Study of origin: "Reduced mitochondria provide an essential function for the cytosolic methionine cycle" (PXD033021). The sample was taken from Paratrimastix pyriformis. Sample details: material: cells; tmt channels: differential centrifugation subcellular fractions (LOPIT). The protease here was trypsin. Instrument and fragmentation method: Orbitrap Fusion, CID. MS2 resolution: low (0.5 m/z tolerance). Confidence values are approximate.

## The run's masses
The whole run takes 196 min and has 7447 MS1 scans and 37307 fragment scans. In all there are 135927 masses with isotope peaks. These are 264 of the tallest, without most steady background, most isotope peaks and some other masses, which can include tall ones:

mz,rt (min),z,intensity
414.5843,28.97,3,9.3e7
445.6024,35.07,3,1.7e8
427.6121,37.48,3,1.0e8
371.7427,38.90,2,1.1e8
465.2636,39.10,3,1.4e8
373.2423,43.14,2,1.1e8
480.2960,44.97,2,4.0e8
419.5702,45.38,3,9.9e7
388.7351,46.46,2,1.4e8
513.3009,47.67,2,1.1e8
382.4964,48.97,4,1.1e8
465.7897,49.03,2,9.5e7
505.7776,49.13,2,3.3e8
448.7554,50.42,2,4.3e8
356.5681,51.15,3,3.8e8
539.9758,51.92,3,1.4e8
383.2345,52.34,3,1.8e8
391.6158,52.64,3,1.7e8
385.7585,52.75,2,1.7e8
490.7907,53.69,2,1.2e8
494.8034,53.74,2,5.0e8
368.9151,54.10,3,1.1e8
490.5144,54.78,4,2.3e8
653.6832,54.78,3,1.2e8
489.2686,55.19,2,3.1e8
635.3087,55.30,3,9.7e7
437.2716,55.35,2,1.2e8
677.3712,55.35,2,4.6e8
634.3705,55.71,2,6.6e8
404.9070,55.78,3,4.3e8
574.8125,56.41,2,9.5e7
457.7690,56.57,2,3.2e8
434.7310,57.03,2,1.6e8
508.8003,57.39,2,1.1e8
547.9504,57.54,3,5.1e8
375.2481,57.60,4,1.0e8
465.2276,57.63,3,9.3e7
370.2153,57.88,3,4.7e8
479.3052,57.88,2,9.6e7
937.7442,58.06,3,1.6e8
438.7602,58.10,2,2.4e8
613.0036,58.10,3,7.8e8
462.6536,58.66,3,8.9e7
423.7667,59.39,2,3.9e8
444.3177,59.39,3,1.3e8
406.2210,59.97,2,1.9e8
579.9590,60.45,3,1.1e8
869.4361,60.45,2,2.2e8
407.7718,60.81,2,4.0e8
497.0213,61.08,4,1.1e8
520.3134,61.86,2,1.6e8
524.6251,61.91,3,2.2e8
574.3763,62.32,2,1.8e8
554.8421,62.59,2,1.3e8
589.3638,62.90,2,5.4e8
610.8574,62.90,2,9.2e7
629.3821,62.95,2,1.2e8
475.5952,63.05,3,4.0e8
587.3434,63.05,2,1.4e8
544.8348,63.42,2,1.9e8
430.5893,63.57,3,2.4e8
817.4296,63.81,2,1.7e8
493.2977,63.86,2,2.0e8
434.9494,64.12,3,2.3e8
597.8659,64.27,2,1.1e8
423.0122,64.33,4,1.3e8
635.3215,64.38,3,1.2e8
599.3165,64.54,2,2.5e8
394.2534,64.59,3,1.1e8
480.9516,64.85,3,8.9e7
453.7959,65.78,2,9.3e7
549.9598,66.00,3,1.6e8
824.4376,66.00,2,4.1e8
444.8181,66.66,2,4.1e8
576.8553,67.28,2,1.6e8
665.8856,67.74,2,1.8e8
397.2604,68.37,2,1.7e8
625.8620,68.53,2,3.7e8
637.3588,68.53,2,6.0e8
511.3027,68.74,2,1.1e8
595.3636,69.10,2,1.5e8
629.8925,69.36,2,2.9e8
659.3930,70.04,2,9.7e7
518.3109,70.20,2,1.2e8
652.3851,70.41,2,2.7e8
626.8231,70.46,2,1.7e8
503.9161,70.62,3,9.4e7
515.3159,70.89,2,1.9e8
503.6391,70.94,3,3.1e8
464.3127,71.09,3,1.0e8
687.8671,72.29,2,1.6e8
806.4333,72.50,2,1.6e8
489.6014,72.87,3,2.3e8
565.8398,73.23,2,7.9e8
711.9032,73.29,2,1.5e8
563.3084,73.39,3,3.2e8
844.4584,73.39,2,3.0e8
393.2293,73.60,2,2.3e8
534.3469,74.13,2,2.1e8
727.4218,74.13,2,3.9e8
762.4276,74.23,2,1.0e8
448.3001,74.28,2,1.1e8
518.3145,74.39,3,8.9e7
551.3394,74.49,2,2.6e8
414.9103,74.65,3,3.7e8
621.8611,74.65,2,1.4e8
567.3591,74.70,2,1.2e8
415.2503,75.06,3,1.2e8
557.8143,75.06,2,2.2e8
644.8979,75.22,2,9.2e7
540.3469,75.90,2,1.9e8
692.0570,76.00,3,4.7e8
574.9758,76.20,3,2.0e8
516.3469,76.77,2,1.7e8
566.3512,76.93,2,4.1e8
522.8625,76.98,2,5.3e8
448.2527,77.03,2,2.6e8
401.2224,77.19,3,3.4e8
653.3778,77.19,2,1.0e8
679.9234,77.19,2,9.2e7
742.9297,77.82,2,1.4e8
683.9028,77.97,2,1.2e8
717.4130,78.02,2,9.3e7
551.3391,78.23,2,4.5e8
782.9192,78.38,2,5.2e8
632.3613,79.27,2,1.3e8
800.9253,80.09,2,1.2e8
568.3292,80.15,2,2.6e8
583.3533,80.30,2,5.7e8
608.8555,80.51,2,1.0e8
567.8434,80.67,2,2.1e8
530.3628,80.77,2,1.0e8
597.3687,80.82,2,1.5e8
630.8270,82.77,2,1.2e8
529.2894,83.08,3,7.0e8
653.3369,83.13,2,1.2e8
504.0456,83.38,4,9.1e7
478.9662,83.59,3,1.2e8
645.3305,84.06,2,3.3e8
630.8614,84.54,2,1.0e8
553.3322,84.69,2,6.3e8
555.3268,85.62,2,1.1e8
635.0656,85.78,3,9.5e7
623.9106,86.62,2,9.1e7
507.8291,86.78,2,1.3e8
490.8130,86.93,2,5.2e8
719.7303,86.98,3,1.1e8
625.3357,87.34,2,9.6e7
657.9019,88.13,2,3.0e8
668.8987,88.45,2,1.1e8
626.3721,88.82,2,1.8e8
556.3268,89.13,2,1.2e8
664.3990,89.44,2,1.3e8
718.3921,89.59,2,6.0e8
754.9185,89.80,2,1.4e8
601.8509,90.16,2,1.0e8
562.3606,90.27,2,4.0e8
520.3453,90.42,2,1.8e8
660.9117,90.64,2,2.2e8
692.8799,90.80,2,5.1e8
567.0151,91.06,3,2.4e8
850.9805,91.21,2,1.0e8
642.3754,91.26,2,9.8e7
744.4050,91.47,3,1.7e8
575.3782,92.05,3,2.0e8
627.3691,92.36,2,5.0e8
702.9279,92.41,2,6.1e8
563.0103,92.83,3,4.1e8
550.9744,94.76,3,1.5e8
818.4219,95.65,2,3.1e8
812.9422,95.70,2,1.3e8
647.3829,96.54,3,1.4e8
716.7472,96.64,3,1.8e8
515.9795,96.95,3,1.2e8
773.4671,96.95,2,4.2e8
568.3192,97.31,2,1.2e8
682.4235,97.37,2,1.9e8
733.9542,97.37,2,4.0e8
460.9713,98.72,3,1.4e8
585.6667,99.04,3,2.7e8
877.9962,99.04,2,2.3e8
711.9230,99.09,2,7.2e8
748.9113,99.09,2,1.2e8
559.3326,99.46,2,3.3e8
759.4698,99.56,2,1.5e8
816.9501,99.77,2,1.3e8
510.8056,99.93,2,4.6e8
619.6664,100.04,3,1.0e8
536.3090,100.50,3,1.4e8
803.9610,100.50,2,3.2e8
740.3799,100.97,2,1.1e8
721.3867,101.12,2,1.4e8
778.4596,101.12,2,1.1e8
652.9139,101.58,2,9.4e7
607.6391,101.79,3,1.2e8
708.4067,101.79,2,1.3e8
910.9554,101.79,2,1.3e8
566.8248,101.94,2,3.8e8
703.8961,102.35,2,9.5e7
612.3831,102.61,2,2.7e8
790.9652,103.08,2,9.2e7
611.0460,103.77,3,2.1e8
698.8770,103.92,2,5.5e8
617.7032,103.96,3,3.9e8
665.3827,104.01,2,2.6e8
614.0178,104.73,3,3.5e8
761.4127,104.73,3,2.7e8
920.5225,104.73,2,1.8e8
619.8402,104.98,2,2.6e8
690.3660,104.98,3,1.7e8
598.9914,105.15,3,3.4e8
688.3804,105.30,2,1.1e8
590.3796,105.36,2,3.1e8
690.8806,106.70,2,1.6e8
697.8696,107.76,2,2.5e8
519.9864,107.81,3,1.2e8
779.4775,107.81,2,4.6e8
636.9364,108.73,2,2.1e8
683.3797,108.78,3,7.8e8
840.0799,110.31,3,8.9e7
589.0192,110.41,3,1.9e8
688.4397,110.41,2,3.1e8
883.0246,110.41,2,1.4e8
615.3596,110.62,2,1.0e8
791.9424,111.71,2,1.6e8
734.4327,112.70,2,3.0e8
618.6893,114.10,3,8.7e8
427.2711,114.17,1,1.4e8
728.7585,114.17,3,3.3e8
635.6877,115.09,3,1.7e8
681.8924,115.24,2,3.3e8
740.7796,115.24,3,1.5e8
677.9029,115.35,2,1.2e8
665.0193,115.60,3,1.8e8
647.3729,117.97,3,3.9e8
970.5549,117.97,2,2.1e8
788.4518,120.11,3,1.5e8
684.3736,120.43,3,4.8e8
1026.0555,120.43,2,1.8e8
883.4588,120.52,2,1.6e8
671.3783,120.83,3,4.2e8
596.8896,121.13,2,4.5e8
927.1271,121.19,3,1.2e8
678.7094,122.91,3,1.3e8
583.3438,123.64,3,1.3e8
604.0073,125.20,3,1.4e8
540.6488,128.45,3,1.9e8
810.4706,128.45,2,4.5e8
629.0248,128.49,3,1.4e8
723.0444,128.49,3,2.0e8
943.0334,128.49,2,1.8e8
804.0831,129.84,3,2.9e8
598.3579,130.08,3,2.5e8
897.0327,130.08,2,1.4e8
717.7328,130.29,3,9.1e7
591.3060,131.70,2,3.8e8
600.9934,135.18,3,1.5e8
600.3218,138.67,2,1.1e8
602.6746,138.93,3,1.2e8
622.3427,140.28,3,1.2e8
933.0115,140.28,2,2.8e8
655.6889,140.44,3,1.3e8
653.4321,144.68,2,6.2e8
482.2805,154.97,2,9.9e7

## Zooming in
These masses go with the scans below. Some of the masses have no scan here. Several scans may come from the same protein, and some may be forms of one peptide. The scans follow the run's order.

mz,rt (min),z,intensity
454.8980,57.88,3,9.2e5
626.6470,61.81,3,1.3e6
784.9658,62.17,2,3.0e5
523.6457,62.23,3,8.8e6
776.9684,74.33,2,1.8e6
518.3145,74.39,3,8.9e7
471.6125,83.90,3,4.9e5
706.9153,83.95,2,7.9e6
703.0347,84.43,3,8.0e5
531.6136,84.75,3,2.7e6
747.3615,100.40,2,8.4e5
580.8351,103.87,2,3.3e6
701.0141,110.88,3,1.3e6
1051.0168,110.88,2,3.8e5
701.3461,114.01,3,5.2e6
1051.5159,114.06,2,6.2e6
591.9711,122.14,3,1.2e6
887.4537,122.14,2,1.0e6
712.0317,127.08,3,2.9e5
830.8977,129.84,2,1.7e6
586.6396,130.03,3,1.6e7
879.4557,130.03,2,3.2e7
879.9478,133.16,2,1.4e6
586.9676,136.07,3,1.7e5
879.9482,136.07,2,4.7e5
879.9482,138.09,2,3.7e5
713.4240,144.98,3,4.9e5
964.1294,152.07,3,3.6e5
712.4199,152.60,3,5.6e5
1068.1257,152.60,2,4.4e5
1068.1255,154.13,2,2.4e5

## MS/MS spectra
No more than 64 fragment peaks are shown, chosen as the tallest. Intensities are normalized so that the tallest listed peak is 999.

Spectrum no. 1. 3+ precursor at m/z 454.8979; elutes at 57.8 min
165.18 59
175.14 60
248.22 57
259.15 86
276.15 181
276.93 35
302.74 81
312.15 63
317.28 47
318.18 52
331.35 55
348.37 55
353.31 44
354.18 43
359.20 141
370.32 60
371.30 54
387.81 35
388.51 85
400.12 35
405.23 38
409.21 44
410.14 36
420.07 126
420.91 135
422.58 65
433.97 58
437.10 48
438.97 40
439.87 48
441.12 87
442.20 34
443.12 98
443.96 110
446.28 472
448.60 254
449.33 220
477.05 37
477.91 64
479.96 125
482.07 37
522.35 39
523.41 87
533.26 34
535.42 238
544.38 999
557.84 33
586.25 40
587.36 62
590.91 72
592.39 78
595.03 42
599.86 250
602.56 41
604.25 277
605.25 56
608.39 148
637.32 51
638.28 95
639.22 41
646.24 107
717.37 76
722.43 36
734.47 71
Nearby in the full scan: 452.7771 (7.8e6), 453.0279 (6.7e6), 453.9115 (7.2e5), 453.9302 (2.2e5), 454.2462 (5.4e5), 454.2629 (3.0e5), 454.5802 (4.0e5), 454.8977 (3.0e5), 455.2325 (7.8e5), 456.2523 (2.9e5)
Candidate: FQEAGIIYEHR, 99%
From: Isocitrate dehydrogenase [NADP] (PAPYR_1538, A0ABQ8USP9)
Peaks accounted for: y1 = 175.14 | y2 = 312.15 | y3 = 441.12 | y4 = 604.25 | y4(2+) = 302.74 | y5 = 717.37 | y5(2+) = 359.20 | y8(2+) = 479.96 | y9(2+) = 544.38 | y10(2+) = 608.39 | b2 = 276.15 | b3 = 405.23 | b5 = 533.26 | b6 = 646.24 | y9-H2O(2+) = 535.42 | y3 isotope = 442.20 | y4 isotope = 605.25

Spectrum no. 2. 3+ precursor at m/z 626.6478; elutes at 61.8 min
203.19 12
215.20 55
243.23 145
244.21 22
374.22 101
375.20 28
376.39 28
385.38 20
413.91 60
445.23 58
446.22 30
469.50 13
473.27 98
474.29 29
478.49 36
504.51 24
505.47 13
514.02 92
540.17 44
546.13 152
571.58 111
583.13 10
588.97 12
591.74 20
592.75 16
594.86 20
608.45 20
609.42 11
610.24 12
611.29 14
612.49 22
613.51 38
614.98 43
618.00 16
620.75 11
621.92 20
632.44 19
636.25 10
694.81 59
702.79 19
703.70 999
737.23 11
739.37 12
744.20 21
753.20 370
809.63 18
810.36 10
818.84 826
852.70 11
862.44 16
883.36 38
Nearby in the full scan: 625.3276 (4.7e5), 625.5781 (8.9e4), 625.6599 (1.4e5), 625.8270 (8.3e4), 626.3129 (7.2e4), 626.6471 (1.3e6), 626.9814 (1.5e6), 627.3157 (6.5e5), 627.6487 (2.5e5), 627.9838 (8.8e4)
Candidate: LEMVYTDAEGHQQK[+229.1629], 99%
From: Isocitrate dehydrogenase [NADP] (PAPYR_1538, A0ABQ8USP9)
Peaks accounted for: y2 = 504.51 | y5(2+) = 413.91 | y6(2+) = 478.49 | y7(2+) = 514.02 | y8(2+) = 571.58 | y10(2+) = 703.70 | y11(2+) = 753.20 | y12(2+) = 818.84 | b2 = 243.23 | b3 = 374.22 | b4 = 473.27 | b11-H2O(2+) = 614.98 | a2 = 215.20 | y12(3+) or b10-H2O(2+) = 546.13 | b3 isotope = 375.20 | b4 isotope = 474.29

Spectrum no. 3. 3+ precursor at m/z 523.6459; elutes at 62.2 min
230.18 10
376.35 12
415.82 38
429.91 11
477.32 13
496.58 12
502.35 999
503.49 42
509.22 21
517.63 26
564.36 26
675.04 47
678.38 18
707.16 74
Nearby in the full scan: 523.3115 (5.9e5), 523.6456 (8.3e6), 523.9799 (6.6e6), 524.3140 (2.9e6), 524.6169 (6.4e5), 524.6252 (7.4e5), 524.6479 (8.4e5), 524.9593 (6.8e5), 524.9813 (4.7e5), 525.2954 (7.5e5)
Candidate: [+229.1629]-RVPLYM[+15.9949]STK[+229.1629], 90%
From: Isocitrate dehydrogenase [NADP] (PAPYR_1538, A0ABQ8USP9)
Peaks accounted for: y2 = 477.32 | prec-H2O(3+) = 517.63

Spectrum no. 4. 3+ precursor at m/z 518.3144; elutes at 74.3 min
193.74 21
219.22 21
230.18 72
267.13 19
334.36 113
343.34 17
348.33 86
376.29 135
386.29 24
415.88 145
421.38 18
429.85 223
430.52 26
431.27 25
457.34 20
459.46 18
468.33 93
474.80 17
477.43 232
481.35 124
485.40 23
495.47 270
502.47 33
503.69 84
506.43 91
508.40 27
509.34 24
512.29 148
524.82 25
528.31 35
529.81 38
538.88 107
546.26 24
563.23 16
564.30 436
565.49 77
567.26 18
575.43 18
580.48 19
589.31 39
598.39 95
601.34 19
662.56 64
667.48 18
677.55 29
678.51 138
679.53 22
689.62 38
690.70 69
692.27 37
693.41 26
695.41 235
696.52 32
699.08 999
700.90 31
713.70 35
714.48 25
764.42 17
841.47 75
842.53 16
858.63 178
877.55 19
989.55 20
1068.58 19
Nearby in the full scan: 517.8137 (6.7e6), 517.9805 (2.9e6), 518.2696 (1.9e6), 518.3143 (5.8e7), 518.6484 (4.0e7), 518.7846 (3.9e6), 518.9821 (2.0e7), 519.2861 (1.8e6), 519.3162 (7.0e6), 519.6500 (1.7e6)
Candidate: [+229.1629]-RVPLYMSTK[+229.1629], 99%
From: Isocitrate dehydrogenase [NADP] (PAPYR_1538, A0ABQ8USP9)
Peaks accounted for: y1 = 376.29 | y2 = 477.43 | y3 = 564.30 | y7 = 1068.58 | b1 = 386.29 | b1(2+) = 193.74 | b2 = 485.40 | b6 = 989.55 | b6(2+) = 495.47 | b7(2+) = 538.88 | b8(2+) = 589.31 | y3-H2O = 546.26 | b2-NH3 = 468.33 | a2 = 457.34 | y4(2+) or b4(2+) = 348.33 | y5(2+) or b5(2+) = 429.85 | b4-NH3 or y4-NH3 = 678.51 | y4 or b4 = 695.41 | b5 or y5 = 858.63 | prec-H2O(3+) = 512.29 | y3 isotope = 565.49

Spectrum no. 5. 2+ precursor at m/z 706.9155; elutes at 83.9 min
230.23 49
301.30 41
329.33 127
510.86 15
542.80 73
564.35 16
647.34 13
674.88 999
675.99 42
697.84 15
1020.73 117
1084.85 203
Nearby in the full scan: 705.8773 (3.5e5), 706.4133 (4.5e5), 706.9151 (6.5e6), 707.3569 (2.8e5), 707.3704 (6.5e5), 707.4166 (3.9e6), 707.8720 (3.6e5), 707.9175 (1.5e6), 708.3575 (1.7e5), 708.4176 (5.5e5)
Candidate: [+229.1629]-VPLYM[+15.9949]STK[+229.1629], 90%
From: Isocitrate dehydrogenase [NADP] (PAPYR_1538, A0ABQ8USP9)
Peaks accounted for: y3 = 564.35 | y7 = 1084.85 | y7(2+) = 542.80 | b1 = 329.33 | b7-NH3 = 1020.73 | a1 = 301.30

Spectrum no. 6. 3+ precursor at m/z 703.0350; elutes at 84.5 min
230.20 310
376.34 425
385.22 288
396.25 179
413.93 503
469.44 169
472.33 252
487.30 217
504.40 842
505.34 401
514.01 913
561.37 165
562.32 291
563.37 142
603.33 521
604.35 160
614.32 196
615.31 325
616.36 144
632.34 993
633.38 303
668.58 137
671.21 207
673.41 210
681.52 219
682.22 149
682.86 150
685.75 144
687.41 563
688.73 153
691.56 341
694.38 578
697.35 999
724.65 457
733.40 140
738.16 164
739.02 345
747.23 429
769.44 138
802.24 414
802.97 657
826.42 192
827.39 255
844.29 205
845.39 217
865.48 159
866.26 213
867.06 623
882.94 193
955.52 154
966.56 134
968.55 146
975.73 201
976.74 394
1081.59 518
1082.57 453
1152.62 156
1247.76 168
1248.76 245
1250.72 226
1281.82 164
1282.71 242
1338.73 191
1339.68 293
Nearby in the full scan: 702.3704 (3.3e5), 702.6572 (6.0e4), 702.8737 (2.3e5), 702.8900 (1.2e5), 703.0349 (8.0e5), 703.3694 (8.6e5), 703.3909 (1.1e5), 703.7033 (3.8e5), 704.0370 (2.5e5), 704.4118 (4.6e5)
Relative to scan 2, this peptide measures about 229.16 Da heavier. Shared peaks include that scan's y2, y5(2+) and y7(2+). Moved by the same mass: that scan's b2 to 472.33, b3 to 603.33.
Candidate: [+229.1629]-LEMVYTDAEGHQQK[+229.1629], 99%
From: Isocitrate dehydrogenase [NADP] (PAPYR_1538, A0ABQ8USP9)
Peaks accounted for: y1 = 376.34 | y2 = 504.40 | y3 = 632.34 | y4 = 769.44 | y5 = 826.42 | y5(2+) = 413.93 | y6 = 955.52 | y7(2+) = 514.01 | y13(2+) = 882.94 | b2 = 472.33 | b3 = 603.33 | b5 = 865.48 | b6 = 966.56 | b7 = 1081.59 | b8 = 1152.62 | b10 = 1338.73 | b12(2+) = 802.24 | y2-NH3 = 487.30 | y8-H2O(2+) = 562.32 | y10(3+) or y6-H2O(2+) = 469.44 | prec-H2O(3+) = 697.35 | b3 isotope = 604.35 | y3 isotope = 633.38

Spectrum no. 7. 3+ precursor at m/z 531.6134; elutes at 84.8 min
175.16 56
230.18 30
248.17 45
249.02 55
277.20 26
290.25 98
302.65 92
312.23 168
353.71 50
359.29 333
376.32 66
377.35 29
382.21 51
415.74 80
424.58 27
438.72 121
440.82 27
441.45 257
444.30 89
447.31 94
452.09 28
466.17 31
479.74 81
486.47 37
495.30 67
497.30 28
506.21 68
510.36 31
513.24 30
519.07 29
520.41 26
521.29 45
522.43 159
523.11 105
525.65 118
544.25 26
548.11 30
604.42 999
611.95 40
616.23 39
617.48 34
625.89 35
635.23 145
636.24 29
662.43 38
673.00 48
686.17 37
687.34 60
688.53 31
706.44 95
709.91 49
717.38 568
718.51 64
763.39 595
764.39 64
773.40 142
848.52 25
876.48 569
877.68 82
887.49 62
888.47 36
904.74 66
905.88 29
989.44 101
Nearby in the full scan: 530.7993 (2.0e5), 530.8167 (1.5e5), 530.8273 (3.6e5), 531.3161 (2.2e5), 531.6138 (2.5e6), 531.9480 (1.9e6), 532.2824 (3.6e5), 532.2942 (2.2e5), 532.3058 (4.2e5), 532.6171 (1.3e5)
Compared with scan 1, the neutral mass is about 230.15 Da heavier. Recurring here: scan 1's y2, y3, y4, y4(2+), y5, y5(2+), y8(2+) and y9(2+). Moved by the same mass: scan 1's b2 to 506.21, b3 to 635.23, b5 to 763.39, b6 to 876.48.
Candidate: [+229.1629]-FQ[+0.9840]EAGIIYEHR, 98%
From: Isocitrate dehydrogenase [NADP] (PAPYR_1538, A0ABQ8USP9)
Peaks accounted for: y1 = 175.16 | y2 = 312.23 | y3 = 441.45 | y4 = 604.42 | y4(2+) = 302.65 | y5 = 717.38 | y5(2+) = 359.29 | y6(2+) = 415.74 | y7 = 887.49 | y7(2+) = 444.30 | y8(2+) = 479.74 | y9(2+) = 544.25 | b2 = 506.21 | b3 = 635.23 | b4 = 706.44 | b5 = 763.39 | b5(2+) = 382.21 | b6 = 876.48 | b6(2+) = 438.72 | b7 = 989.44 | b7(2+) = 495.30 | b10(2+) = 709.91 | prec-H2O(3+) = 525.65 | b3 isotope = 636.24 | y5 isotope = 718.51 | b5 isotope = 764.39 | b6 isotope = 877.68 | y7 isotope = 888.47

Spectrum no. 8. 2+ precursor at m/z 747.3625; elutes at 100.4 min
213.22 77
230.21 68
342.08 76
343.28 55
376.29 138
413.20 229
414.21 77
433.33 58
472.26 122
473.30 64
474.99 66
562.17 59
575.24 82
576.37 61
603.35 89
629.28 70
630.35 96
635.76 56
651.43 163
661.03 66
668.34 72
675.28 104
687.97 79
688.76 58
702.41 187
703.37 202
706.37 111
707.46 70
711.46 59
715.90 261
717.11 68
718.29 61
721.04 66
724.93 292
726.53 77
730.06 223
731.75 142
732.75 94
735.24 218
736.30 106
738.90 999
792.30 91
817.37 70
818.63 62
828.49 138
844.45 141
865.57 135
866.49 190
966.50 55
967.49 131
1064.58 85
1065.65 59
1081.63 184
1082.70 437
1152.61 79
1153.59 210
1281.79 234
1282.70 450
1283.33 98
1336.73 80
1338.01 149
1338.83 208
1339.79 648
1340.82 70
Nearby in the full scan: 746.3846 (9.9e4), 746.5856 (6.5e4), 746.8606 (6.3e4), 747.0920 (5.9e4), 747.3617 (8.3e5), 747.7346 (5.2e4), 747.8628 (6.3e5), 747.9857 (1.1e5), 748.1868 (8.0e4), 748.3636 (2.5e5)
Compared with scan 6, the neutral mass is about 613.37 Da lighter. The peaks in common include scan 6's b2, b3, b5, b6, b7, b8 and b10. Moved by the same mass: scan 6's y5 to 213.22 (y2 here), y6 to 342.08 (y3 here).
Candidate: [+229.1629]-LEMVYTDAEGH, 99%
From: Isocitrate dehydrogenase [NADP] (PAPYR_1538, A0ABQ8USP9)
Peaks accounted for: y2 = 213.22 | y3 = 342.08 | y4 = 413.20 | y6 = 629.28 | y7 = 792.30 | b2 = 472.26 | b3 = 603.35 | b4 = 702.41 | b5 = 865.57 | b6 = 966.50 | b7 = 1081.63 | b8 = 1152.61 | b9 = 1281.79 | b10 = 1338.83 | a3 = 575.24 | y4 isotope = 414.21

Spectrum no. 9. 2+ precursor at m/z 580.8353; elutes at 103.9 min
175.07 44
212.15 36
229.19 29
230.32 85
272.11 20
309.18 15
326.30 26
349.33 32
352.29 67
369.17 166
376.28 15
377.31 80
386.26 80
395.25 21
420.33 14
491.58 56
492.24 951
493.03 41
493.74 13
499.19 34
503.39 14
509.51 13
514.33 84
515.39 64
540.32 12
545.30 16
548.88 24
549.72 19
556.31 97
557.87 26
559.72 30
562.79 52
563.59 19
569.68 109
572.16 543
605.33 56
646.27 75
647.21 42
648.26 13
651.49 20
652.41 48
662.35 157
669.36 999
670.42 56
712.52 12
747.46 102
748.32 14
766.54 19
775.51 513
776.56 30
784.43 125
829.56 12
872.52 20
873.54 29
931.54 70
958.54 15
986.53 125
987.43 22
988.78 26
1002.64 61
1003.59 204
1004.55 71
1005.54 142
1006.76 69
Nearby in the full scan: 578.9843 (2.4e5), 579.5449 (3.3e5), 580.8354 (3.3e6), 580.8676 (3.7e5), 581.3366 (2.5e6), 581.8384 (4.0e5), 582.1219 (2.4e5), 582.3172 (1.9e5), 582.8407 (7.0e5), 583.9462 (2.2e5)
Candidate: [+229.1629]-FDLGLPNR, 99%
From: Isocitrate dehydrogenase [NADP] (PAPYR_1538, A0ABQ8USP9)
Peaks accounted for: y1 = 175.07 | y3 = 386.26 | y5 = 556.31 | y6 = 669.36 | y7 = 784.43 | b1 = 377.31 | b2 = 492.24 | b3 = 605.33 | b4 = 662.35 | b5 = 775.51 | b6 = 872.52 | b7 = 986.53 | y3-NH3 = 369.17 | y6-NH3 = 652.41 | a1 = 349.33 | a5 = 747.46 | prec-H2O(2+) = 572.16 | y6 isotope = 670.42 | b5 isotope = 776.56 | b7 isotope = 987.43

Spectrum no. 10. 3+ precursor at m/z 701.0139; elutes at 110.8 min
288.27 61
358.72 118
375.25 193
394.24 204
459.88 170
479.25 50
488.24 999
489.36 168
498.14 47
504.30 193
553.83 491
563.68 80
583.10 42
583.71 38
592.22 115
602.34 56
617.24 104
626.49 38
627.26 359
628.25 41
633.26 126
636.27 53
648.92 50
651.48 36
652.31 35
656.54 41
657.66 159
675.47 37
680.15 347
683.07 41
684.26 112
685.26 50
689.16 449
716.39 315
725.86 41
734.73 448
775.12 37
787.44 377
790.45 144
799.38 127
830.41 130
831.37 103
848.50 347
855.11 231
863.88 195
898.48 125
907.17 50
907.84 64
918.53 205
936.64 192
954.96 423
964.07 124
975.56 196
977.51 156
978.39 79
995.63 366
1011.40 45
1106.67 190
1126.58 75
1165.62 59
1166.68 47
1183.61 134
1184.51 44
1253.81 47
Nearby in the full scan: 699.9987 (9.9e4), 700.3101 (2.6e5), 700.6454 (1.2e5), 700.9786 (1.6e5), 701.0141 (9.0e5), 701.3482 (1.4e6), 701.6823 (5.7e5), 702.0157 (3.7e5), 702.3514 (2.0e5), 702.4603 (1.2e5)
Candidate: [+229.1629]-TTGAGVAMGMFNTEESIR, 99%
From: Isocitrate dehydrogenase [NADP] (PAPYR_1538, A0ABQ8USP9)
Peaks accounted for: y2 = 288.27 | y3 = 375.25 | y4 = 504.30 | y5 = 633.26 | y7 = 848.50 | y8 = 995.63 | y9 = 1126.58 | y9(2+) = 563.68 | y10 = 1183.61 | y10(2+) = 592.22 | y11(2+) = 657.66 | b6 = 716.39 | b7 = 787.44 | b7(2+) = 394.24 | b8 = 918.53 | b8(2+) = 459.88 | b9 = 975.56 | b9(2+) = 488.24 | b10 = 1106.67 | b10(2+) = 553.83 | b11 = 1253.81 | b11(2+) = 627.26 | b13(2+) = 734.73 | b14(2+) = 799.38 | b15(2+) = 863.88 | b17(2+) = 964.07 | y7-H2O = 830.41 | y8-H2O = 977.51 | y10-H2O = 1165.62 | y11-H2O(2+) = 648.92 | b12-H2O(2+) = 675.47 | b13-H2O(2+) = 725.86 | b14-H2O(2+) = 790.45 | b15-H2O(2+) = 855.11 | b16-H2O(2+) = 898.48 | b17-H2O(2+) = 954.96 | b6(2+) or y6-H2O(2+) = 358.72 | b12(2+) or y12-H2O(2+) = 684.26 | y8-H2O isotope = 978.39 | y10-H2O isotope = 1166.68 | y10 isotope = 1184.51

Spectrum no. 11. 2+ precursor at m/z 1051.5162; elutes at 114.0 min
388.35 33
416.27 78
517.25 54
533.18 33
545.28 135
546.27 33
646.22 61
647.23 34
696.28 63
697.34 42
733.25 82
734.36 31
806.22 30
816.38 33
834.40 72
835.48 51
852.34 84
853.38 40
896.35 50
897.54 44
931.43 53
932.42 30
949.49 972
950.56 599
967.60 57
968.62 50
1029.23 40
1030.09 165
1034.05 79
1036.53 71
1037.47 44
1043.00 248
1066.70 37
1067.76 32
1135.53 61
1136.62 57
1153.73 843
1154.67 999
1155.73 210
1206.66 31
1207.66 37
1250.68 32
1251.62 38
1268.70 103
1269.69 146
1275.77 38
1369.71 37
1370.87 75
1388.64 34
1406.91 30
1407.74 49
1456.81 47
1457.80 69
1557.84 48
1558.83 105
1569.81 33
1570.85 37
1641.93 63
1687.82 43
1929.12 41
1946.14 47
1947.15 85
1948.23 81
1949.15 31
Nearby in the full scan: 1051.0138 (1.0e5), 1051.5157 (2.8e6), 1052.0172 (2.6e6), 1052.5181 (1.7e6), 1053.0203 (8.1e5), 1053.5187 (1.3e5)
Candidate: [+229.1629]-GEETSTN[+0.9840]SVASIYAWTR, 99%
From: Isocitrate dehydrogenase [NADP] (PAPYR_1538, A0ABQ8USP9)
Peaks accounted for: y4 = 533.18 | y5 = 696.28 | y7 = 896.35 | y8 = 967.60 | y9 = 1066.70 | y10 = 1153.73 | y11 = 1268.70 | y12 = 1369.71 | y13 = 1456.81 | y14 = 1557.84 | b2 = 416.27 | b3 = 545.28 | b4 = 646.22 | b5 = 733.25 | b6 = 834.40 | b7 = 949.49 | b8 = 1036.53 | b10 = 1206.66 | b13 = 1569.81 | y11-H2O = 1250.68 | y11-NH3 = 1251.62 | b6-H2O = 816.38 | b7-H2O = 931.43 | b11-H2O = 1275.77 | b12-H2O = 1388.64 | a2 = 388.35 | a3 = 517.25 | b3 isotope = 546.27 | b4 isotope = 647.23 | b5 isotope = 734.36 | b7 isotope = 950.56 | b8 isotope = 1037.47 | b13 isotope = 1570.85

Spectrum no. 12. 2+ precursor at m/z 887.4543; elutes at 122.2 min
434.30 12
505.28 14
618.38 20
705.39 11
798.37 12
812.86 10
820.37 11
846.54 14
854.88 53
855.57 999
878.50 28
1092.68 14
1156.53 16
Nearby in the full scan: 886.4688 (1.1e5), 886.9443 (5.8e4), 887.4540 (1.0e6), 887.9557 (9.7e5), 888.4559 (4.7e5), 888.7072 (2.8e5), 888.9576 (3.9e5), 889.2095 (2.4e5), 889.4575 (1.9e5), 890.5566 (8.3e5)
Candidate: [+229.1629]-GFALSC[+57.0215]FQM[+15.9949]ALQR, 90%
From: Isocitrate dehydrogenase [NADP] (PAPYR_1538, A0ABQ8USP9)
Peaks accounted for: b2 = 434.30 | b3 = 505.28 | b4 = 618.38 | b5 = 705.39 | prec-H2O(2+) = 878.50

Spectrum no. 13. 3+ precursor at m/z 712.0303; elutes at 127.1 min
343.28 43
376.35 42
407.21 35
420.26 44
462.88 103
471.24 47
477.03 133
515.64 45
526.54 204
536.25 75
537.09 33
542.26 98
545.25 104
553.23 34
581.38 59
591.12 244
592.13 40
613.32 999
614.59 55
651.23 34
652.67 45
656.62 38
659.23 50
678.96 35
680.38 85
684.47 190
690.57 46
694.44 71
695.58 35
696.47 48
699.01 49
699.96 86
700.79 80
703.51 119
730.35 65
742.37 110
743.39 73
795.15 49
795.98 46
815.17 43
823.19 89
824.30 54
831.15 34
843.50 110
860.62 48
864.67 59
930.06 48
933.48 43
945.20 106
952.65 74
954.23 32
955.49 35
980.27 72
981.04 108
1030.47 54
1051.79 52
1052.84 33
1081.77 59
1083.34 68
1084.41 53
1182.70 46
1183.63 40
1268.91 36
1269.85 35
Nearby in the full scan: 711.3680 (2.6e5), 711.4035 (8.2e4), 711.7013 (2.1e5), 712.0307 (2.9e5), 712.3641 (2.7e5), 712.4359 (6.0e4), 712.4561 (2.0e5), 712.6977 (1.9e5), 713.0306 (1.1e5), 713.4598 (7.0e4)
Candidate: [+229.1629]-IVVSNPIVEMDGDEMTR, 90%
From: Isocitrate dehydrogenase [NADP] (PAPYR_1538, A0ABQ8USP9)
Peaks accounted for: y3 = 407.21 | y4 = 536.25 | y5 = 651.23 | y7 = 823.19 | y8 = 954.23 | y9 = 1083.34 | y9(2+) = 542.26 | b1 = 343.28 | b7 = 952.65 | b8 = 1051.79 | b8(2+) = 526.54 | b9(2+) = 591.12 | b15(2+) = 930.06 | b5 or b12(2+) = 742.37 | y4 isotope = 537.09 | y7 isotope = 824.30 | b8 isotope = 1052.84 | y9 isotope = 1084.41

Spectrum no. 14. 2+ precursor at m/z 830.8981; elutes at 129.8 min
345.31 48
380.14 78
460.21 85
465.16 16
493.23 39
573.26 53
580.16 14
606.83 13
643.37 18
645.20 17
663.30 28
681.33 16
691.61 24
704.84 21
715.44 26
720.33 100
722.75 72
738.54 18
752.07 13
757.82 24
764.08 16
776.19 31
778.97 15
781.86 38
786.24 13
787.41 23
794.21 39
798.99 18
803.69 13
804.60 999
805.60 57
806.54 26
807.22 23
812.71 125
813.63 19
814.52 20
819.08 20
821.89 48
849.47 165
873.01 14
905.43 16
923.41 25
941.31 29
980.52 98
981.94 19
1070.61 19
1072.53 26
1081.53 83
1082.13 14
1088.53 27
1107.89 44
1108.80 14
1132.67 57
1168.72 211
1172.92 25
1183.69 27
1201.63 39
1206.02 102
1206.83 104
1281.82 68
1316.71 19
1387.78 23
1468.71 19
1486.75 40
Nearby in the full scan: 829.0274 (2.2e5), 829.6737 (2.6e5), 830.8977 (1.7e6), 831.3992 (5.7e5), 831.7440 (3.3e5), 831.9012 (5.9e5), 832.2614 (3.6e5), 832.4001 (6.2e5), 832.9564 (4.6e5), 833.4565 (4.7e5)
Candidate: SEYLSTMEFLDAVR, 99%
From: Isocitrate dehydrogenase [NADP] (PAPYR_1538, A0ABQ8USP9)
Peaks accounted for: y3 = 345.31 | y4 = 460.21 | y5 = 573.26 | y6 = 720.33 | y7 = 849.47 | y8 = 980.52 | y9 = 1081.53 | y10 = 1168.72 | y11 = 1281.82 | y13(2+) = 787.41 | b3 = 380.14 | b4 = 493.23 | b8 = 941.31 | b9 = 1088.53 | b10 = 1201.63 | b12 = 1387.78 | b13 = 1486.75 | b6-H2O = 663.30 | b8-H2O = 923.41 | b10-H2O = 1183.69 | prec-H2O(2+) = 821.89

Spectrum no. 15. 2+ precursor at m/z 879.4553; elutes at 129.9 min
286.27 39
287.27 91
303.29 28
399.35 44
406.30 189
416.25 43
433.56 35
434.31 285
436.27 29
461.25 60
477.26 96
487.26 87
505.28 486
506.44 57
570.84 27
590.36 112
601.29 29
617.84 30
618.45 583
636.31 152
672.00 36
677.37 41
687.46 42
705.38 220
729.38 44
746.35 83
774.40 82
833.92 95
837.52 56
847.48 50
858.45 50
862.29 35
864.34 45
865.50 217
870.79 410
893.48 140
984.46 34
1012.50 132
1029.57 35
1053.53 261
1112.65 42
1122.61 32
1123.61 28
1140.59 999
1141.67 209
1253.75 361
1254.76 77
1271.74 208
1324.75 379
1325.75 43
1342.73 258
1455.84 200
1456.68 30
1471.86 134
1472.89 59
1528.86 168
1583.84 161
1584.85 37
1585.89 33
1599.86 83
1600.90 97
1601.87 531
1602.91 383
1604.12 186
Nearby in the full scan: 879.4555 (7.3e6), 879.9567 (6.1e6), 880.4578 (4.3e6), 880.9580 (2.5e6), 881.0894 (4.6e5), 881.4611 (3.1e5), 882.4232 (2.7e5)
Compared with scan 12, this peptide measures about 16.00 Da lighter. Shared peaks include scan 12's b2, b3 and b5.
Candidate: [+229.1629]-GFALSC[+57.0215]FQMALQR, 99%
From: Isocitrate dehydrogenase [NADP] (PAPYR_1538, A0ABQ8USP9)
Peaks accounted for: y2 = 303.29 | y6 = 746.35 | y7 = 893.48 | y8 = 1053.53 | y9 = 1140.59 | y9(2+) = 570.84 | y10 = 1253.75 | y11 = 1324.75 | y12 = 1471.86 | b1 = 287.27 | b2 = 434.31 | b3 = 505.28 | b5 = 705.38 | b6 = 865.50 | b7 = 1012.50 | b9 = 1271.74 | b10 = 1342.73 | b11 = 1455.84 | b12 = 1583.84 | y2-NH3 = 286.27 | y3-NH3 = 399.35 | y5-NH3 = 601.29 | y6-NH3 = 729.38 | b5-H2O = 687.46 | b6-H2O = 847.48 | a2 = 406.30 | a3 = 477.26 | a4 = 590.36 | a5 = 677.37 | a6 = 837.52 | a8 = 1112.65 | y4 or b3-H2O = 487.26 | b4 or y5 = 618.45 | prec-H2O(2+) = 870.79 | b3 isotope = 506.44 | y9 isotope = 1141.67 | b11 isotope = 1456.68 | y12 isotope = 1472.89 | b12 isotope = 1584.85

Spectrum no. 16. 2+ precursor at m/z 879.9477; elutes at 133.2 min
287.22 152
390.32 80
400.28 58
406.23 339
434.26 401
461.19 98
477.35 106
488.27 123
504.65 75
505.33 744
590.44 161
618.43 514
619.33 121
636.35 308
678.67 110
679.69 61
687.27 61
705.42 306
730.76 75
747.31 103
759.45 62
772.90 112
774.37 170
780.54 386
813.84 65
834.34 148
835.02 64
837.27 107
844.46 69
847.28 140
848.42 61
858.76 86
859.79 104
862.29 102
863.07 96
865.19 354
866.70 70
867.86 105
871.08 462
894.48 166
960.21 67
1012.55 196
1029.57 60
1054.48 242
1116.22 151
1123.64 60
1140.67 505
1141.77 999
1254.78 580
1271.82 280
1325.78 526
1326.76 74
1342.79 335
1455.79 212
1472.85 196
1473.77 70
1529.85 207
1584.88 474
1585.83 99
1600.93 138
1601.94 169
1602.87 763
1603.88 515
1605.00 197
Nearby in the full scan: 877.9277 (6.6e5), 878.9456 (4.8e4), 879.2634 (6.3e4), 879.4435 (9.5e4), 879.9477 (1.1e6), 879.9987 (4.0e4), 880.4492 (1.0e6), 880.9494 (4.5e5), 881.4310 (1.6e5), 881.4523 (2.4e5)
Against scan 15, the neutral mass is about 0.98 Da heavier. Shared peaks include that scan's b1, b2, b3, b5, b7, b9, b10 and b11.
Candidate: [+229.1629]-GFALSC[+57.0215]FQMALQ[+0.9840]R, 99%
From: Isocitrate dehydrogenase [NADP] (PAPYR_1538, A0ABQ8USP9)
Peaks accounted for: y4 = 488.27 | y6 = 747.31 | y7 = 894.48 | y8 = 1054.48 | y9 = 1141.77 | y10 = 1254.78 | y11 = 1325.78 | y12 = 1472.85 | b1 = 287.22 | b2 = 434.26 | b3 = 505.33 | b4 = 618.43 | b5 = 705.42 | b7 = 1012.55 | b8 = 1140.67 | b9 = 1271.82 | b10 = 1342.79 | b11 = 1455.79 | b12 = 1584.88 | y3-NH3 = 400.28 | b5-H2O = 687.27 | a2 = 406.23 | a3 = 477.35 | a4 = 590.44 | prec-H2O(2+) = 871.08 | y11 isotope = 1326.76 | y12 isotope = 1473.77 | b12 isotope = 1585.83

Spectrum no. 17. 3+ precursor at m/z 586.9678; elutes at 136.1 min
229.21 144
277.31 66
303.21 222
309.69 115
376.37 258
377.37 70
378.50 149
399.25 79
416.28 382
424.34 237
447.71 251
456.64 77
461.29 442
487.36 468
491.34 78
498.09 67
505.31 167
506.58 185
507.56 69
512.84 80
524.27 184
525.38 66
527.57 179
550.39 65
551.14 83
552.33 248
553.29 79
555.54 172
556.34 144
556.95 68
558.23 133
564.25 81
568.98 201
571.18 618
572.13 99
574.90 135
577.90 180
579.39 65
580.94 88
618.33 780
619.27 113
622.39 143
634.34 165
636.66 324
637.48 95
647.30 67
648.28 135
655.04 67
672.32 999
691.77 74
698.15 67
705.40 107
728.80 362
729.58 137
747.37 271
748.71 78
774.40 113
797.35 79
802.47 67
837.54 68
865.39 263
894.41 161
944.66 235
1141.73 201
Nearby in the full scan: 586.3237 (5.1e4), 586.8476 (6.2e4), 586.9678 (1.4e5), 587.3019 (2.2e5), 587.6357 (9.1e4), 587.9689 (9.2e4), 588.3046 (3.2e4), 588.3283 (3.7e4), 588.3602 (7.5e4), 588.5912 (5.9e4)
The same neutral mass as scan 16, in a different charge state, but 3 min later. A modification may sit on another residue here, which would move the fragments between the two sites. The peaks in common include that scan's b3, b5, y6 and y7.
Candidate: [+229.1629]-GFALSC[+57.0215]FQ[+0.9840]MALQR, 95%
From: Isocitrate dehydrogenase [NADP] (PAPYR_1538, A0ABQ8USP9)
Peaks accounted for: y2 = 303.21 | y3 = 416.28 | y4 = 487.36 | y5 = 618.33 | y6 = 747.37 | y7 = 894.41 | y7(2+) = 447.71 | b3 = 505.31 | b5 = 705.40 | b6 = 865.39 | b9(2+) = 636.66 | b10(2+) = 672.32 | b11(2+) = 728.80 | y3-NH3 = 399.25 | b6-H2O(2+) = 424.34 | y5(2+) or b4(2+) = 309.69 | y9(2+) or b8(2+) = 571.18 | prec-H2O(3+) = 580.94 | y5 isotope = 619.27

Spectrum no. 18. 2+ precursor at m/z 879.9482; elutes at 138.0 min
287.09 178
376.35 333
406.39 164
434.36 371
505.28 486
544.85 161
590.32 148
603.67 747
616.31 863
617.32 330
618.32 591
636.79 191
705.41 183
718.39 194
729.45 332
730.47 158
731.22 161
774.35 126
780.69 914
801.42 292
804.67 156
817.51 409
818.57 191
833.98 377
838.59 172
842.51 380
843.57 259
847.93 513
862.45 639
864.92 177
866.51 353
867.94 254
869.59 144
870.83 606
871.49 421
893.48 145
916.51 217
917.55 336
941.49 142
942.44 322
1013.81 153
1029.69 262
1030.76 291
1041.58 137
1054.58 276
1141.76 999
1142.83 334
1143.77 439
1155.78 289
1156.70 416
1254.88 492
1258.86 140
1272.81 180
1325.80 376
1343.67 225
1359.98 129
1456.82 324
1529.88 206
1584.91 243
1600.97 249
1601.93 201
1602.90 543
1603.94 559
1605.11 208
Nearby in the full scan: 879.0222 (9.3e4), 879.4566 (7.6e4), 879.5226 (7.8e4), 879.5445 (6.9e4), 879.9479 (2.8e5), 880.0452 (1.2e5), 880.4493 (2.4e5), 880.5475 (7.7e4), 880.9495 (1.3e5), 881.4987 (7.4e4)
Same precursor as scan 16, but 5 min later. A modification may sit on another residue here, which would move the fragments between the two sites. Recurring here: that scan's b1, b2, b3, b5, b12, y8, y10 and y11.
Candidate: [+229.1629]-GFALSC[+57.0215]FQ[+0.9840]MALQR, 70%
From: Isocitrate dehydrogenase [NADP] (PAPYR_1538, A0ABQ8USP9), if the peptide is right
Peaks accounted for: y8 = 1054.58 | y10 = 1254.88 | y11 = 1325.80 | b1 = 287.09 | b2 = 434.36 | b3 = 505.28 | b5 = 705.41 | b9 = 1272.81 | b10 = 1343.67 | b11 = 1456.82 | b12 = 1584.91 | a2 = 406.39 | y5 or b4 = 618.32 | y9 or b8 = 1141.76 | prec-H2O(2+) = 870.83

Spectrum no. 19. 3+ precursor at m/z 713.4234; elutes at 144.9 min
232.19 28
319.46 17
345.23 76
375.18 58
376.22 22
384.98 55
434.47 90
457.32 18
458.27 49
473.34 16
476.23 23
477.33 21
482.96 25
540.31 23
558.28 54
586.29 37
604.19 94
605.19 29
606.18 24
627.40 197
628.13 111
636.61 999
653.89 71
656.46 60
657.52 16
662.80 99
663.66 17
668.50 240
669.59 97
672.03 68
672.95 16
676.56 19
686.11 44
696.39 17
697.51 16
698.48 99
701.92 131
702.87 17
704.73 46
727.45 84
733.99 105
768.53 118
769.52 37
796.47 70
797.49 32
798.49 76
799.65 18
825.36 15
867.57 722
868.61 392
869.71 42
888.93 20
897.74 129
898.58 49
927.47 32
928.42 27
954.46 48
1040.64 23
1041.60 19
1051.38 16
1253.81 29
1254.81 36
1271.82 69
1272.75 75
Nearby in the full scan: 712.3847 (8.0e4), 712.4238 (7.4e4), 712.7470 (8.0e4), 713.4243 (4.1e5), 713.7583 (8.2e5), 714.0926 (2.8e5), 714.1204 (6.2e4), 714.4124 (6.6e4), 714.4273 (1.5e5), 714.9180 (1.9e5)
Candidate: [+229.1629]-NITPLVPSW[+3.9949]TQPIIIGR, 90%
From: Isocitrate dehydrogenase [NADP] (PAPYR_1538, A0ABQ8USP9)
Peaks accounted for: y2 = 232.19 | y3 = 345.23 | y4 = 458.27 | y6 = 668.50 | y7 = 796.47 | y11 = 1271.82 | y11(2+) = 636.61 | y12(2+) = 686.11 | b2 = 457.32 | b3 = 558.28 | b5 = 768.53 | b6 = 867.57 | b6(2+) = 434.47 | b10(2+) = 672.03 | y11-NH3(2+) = 628.13 | b3-H2O = 540.31 | b10-H2O(2+) = 662.80 | a4 or y11-H2O(2+) = 627.40 | b14(2+) or y8 = 897.74 | y6 isotope = 669.59 | b5 isotope = 769.52 | y7 isotope = 797.49 | b6 isotope = 868.61

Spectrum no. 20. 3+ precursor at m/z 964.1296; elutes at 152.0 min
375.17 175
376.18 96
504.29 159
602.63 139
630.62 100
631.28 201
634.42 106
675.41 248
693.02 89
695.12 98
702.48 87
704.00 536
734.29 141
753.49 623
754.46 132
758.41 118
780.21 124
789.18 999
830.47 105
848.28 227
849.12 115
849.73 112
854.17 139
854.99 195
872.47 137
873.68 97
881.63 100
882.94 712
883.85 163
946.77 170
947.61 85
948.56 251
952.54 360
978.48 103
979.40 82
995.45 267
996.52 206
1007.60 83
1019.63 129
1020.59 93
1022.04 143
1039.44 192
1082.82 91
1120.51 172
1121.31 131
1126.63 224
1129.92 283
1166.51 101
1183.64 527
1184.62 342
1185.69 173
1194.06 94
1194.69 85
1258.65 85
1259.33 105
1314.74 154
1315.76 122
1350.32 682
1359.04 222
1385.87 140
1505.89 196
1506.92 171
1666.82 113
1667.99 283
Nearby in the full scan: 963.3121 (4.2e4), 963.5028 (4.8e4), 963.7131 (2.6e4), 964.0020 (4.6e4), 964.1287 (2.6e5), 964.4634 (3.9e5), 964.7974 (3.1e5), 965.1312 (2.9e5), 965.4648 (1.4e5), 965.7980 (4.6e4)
Compared with scan 10, the neutral mass is about 789.35 Da heavier. The peaks in common include that scan's y3, y4, y7, y8, y9 and y10. Moved by the same mass, divided by the ion's charge: scan 10's b6 to 1505.89 (b12 here), b7(2+) to 789.18 (b13(2+) here), b9(2+) to 882.94 (b15(2+) here), b10(2+) to 948.56 (b16(2+) here), b11(2+) to 1022.04 (b17(2+) here).
Candidate: [+229.1629]-WEVNNFTTGAGVAMGMFNTEESIR, 99%
From: Isocitrate dehydrogenase [NADP] (PAPYR_1538, A0ABQ8USP9)
Peaks accounted for: y3 = 375.17 | y4 = 504.29 | y6 = 734.29 | y7 = 848.28 | y8 = 995.45 | y9 = 1126.63 | y10 = 1183.64 | y11 = 1314.74 | b4 = 758.41 | b5 = 872.47 | b6 = 1019.63 | b7 = 1120.51 | b11(2+) = 704.00 | b12 = 1505.89 | b12(2+) = 753.49 | b13(2+) = 789.18 | b15(2+) = 882.94 | b16(2+) = 948.56 | b17(2+) = 1022.04 | b19(2+) = 1129.92 | b20(2+) = 1194.06 | b21(2+) = 1258.65 | b23(2+) = 1359.04 | y7-H2O = 830.47 | y8-NH3 = 978.48 | y10-NH3 = 1166.51 | y7 isotope = 849.12 | y8-NH3 isotope = 979.40 | y8 isotope = 996.52 | b6 isotope = 1020.59 | y10 isotope = 1184.62 | y11 isotope = 1315.76 | b12 isotope = 1506.92

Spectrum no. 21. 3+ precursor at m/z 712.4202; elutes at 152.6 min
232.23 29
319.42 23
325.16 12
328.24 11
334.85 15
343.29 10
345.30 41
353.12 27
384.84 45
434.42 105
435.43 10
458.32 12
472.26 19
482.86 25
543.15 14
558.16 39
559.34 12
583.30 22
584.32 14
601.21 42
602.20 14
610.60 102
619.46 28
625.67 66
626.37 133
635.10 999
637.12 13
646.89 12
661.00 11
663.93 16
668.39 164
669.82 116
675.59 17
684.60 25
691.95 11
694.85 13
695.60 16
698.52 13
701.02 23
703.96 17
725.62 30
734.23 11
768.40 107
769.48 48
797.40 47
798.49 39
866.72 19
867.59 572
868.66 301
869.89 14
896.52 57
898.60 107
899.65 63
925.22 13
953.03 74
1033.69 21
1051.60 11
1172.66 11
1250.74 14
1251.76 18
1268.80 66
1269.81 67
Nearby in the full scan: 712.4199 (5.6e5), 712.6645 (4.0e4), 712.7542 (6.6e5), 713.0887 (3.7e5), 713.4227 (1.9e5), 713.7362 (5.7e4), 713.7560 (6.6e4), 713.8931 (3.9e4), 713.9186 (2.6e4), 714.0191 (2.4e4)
Relative to scan 19, the neutral mass is about 3.01 Da lighter. Recurring here: that scan's b5, b6, b6(2+), y2, y3 and y6. Shifted by that mass, divided by the ion's charge: scan 19's y11 to 1268.80, y11(2+) to 635.10, y12(2+) to 684.60.
Candidate: [+229.1629]-NITPLVPSWTQ[+0.9840]PIIIGR, 99%
From: Isocitrate dehydrogenase [NADP] (PAPYR_1538, A0ABQ8USP9)
Peaks accounted for: y2 = 232.23 | y3 = 345.30 | y6 = 668.39 | y7 = 797.40 | y8 = 898.60 | y11 = 1268.80 | y11(2+) = 635.10 | y12(2+) = 684.60 | b5 = 768.40 | b6 = 867.59 | b6(2+) = 434.42 | b9(2+) = 619.46 | b10(2+) = 669.82 | b8-H2O = 1033.69 | b9-H2O(2+) = 610.60 | b11-H2O(2+) = 725.62 | b5 isotope = 769.48 | b6 isotope = 868.66 | y8 isotope = 899.65 | y11 isotope = 1269.81

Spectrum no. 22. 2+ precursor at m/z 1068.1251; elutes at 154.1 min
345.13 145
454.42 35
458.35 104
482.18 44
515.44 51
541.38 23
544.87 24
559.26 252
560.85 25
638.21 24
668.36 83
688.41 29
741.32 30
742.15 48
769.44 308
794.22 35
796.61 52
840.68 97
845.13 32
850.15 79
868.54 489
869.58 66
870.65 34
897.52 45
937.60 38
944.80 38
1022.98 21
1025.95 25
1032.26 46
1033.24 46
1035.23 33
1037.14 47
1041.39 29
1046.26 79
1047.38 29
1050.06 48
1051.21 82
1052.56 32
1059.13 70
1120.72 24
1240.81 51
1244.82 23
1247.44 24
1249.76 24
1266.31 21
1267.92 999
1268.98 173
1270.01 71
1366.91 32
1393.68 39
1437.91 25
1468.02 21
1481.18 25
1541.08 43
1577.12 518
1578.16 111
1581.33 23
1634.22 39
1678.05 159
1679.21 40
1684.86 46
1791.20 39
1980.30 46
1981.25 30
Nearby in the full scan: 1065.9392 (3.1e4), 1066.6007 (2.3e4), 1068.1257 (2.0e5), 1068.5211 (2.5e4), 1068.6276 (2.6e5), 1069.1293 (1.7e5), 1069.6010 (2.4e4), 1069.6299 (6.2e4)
Candidate: [+229.1629]-N[+0.9840]ITPLVPSWTQPIIIGR, 80%
From: Isocitrate dehydrogenase [NADP] (PAPYR_1538, A0ABQ8USP9), if the peptide is right
Peaks accounted for: y6 = 668.36 | y7 = 796.61 | y8 = 897.52 | y11 = 1267.92 | y12 = 1366.91 | y14 = 1577.12 | b3 = 559.26 | b5 = 769.44 | b6 = 868.54 | b8 = 1052.56 | b11 = 1468.02 | y11-H2O = 1249.76 | b3-H2O = 541.38 | a6 = 840.68 | a7 = 937.60 | y3 or b1 = 345.13 | y4 or b2 = 458.35 | y15 or b13 = 1678.05 | prec-H2O(2+) = 1059.13 | b6 isotope = 869.58 | y11 isotope = 1268.98 | y14 isotope = 1578.16

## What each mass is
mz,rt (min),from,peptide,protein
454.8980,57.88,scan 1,FQEAGIIYEHR,Isocitrate dehydrogenase [NADP] (A0ABQ8USP9)
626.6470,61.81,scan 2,LEMVYTDAEGHQQK[+229.1629],Isocitrate dehydrogenase [NADP] (A0ABQ8USP9)
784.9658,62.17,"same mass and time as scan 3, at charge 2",[+229.1629]-RVPLYM[+15.9949]STK[+229.1629],Isocitrate dehydrogenase [NADP] (A0ABQ8USP9)
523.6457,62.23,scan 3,[+229.1629]-RVPLYM[+15.9949]STK[+229.1629],Isocitrate dehydrogenase [NADP] (A0ABQ8USP9)
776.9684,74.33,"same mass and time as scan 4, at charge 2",[+229.1629]-RVPLYMSTK[+229.1629],Isocitrate dehydrogenase [NADP] (A0ABQ8USP9)
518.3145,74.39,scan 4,[+229.1629]-RVPLYMSTK[+229.1629],Isocitrate dehydrogenase [NADP] (A0ABQ8USP9)
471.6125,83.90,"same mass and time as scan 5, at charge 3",[+229.1629]-VPLYM[+15.9949]STK[+229.1629],Isocitrate dehydrogenase [NADP] (A0ABQ8USP9)
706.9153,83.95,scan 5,[+229.1629]-VPLYM[+15.9949]STK[+229.1629],Isocitrate dehydrogenase [NADP] (A0ABQ8USP9)
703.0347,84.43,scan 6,[+229.1629]-LEMVYTDAEGHQQK[+229.1629],Isocitrate dehydrogenase [NADP] (A0ABQ8USP9)
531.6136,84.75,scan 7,[+229.1629]-FQ[+0.9840]EAGIIYEHR,Isocitrate dehydrogenase [NADP] (A0ABQ8USP9)
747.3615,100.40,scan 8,[+229.1629]-LEMVYTDAEGH,Isocitrate dehydrogenase [NADP] (A0ABQ8USP9)
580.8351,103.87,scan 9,[+229.1629]-FDLGLPNR,Isocitrate dehydrogenase [NADP] (A0ABQ8USP9)
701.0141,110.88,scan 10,[+229.1629]-TTGAGVAMGMFNTEESIR,Isocitrate dehydrogenase [NADP] (A0ABQ8USP9)
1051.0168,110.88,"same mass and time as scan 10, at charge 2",[+229.1629]-TTGAGVAMGMFNTEESIR,Isocitrate dehydrogenase [NADP] (A0ABQ8USP9)
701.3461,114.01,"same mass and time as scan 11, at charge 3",[+229.1629]-GEETSTN[+0.9840]SVASIYAWTR,Isocitrate dehydrogenase [NADP] (A0ABQ8USP9)
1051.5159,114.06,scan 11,[+229.1629]-GEETSTN[+0.9840]SVASIYAWTR,Isocitrate dehydrogenase [NADP] (A0ABQ8USP9)
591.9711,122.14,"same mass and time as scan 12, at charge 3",[+229.1629]-GFALSC[+57.0215]FQM[+15.9949]ALQR,Isocitrate dehydrogenase [NADP] (A0ABQ8USP9)
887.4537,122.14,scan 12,[+229.1629]-GFALSC[+57.0215]FQM[+15.9949]ALQR,Isocitrate dehydrogenase [NADP] (A0ABQ8USP9)
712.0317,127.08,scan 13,[+229.1629]-IVVSNPIVEMDGDEMTR,Isocitrate dehydrogenase [NADP] (A0ABQ8USP9)
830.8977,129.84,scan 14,SEYLSTMEFLDAVR,Isocitrate dehydrogenase [NADP] (A0ABQ8USP9)
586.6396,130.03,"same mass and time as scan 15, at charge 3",[+229.1629]-GFALSC[+57.0215]FQMALQR,Isocitrate dehydrogenase [NADP] (A0ABQ8USP9)
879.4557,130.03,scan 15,[+229.1629]-GFALSC[+57.0215]FQMALQR,Isocitrate dehydrogenase [NADP] (A0ABQ8USP9)
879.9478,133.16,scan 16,[+229.1629]-GFALSC[+57.0215]FQMALQ[+0.9840]R,Isocitrate dehydrogenase [NADP] (A0ABQ8USP9)
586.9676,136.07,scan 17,[+229.1629]-GFALSC[+57.0215]FQ[+0.9840]MALQR,Isocitrate dehydrogenase [NADP] (A0ABQ8USP9)
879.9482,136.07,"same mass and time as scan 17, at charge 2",[+229.1629]-GFALSC[+57.0215]FQ[+0.9840]MALQR,Isocitrate dehydrogenase [NADP] (A0ABQ8USP9)
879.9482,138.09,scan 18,[+229.1629]-GFALSC[+57.0215]FQ[+0.9840]MALQR (uncertain),"Isocitrate dehydrogenase [NADP] (A0ABQ8USP9), if the peptide is right"
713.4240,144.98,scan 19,[+229.1629]-NITPLVPSW[+3.9949]TQPIIIGR,Isocitrate dehydrogenase [NADP] (A0ABQ8USP9)
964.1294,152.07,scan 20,[+229.1629]-WEVNNFTTGAGVAMGMFNTEESIR,Isocitrate dehydrogenase [NADP] (A0ABQ8USP9)
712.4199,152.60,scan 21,[+229.1629]-NITPLVPSWTQ[+0.9840]PIIIGR,Isocitrate dehydrogenase [NADP] (A0ABQ8USP9)
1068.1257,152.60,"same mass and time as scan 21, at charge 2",[+229.1629]-NITPLVPSWTQ[+0.9840]PIIIGR,Isocitrate dehydrogenase [NADP] (A0ABQ8USP9)
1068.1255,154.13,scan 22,[+229.1629]-N[+0.9840]ITPLVPSWTQPIIIGR (uncertain),"Isocitrate dehydrogenase [NADP] (A0ABQ8USP9), if the peptide is right"

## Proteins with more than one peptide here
- Scans 1, 2, 3, 4, 5, 6, 7, 8, 9, 10, 11, 12, 13, 14, 15, 16, 17, 19, 20 and 21: 13 peptides of Isocitrate dehydrogenase [NADP] (PAPYR_1538, A0ABQ8USP9). These scans cover residues 6-22, 44-51, 118-134, 154-213, 240-250, 323-339 and 390-403 of its 415 residues. Scans 18 and 22 may belong here too.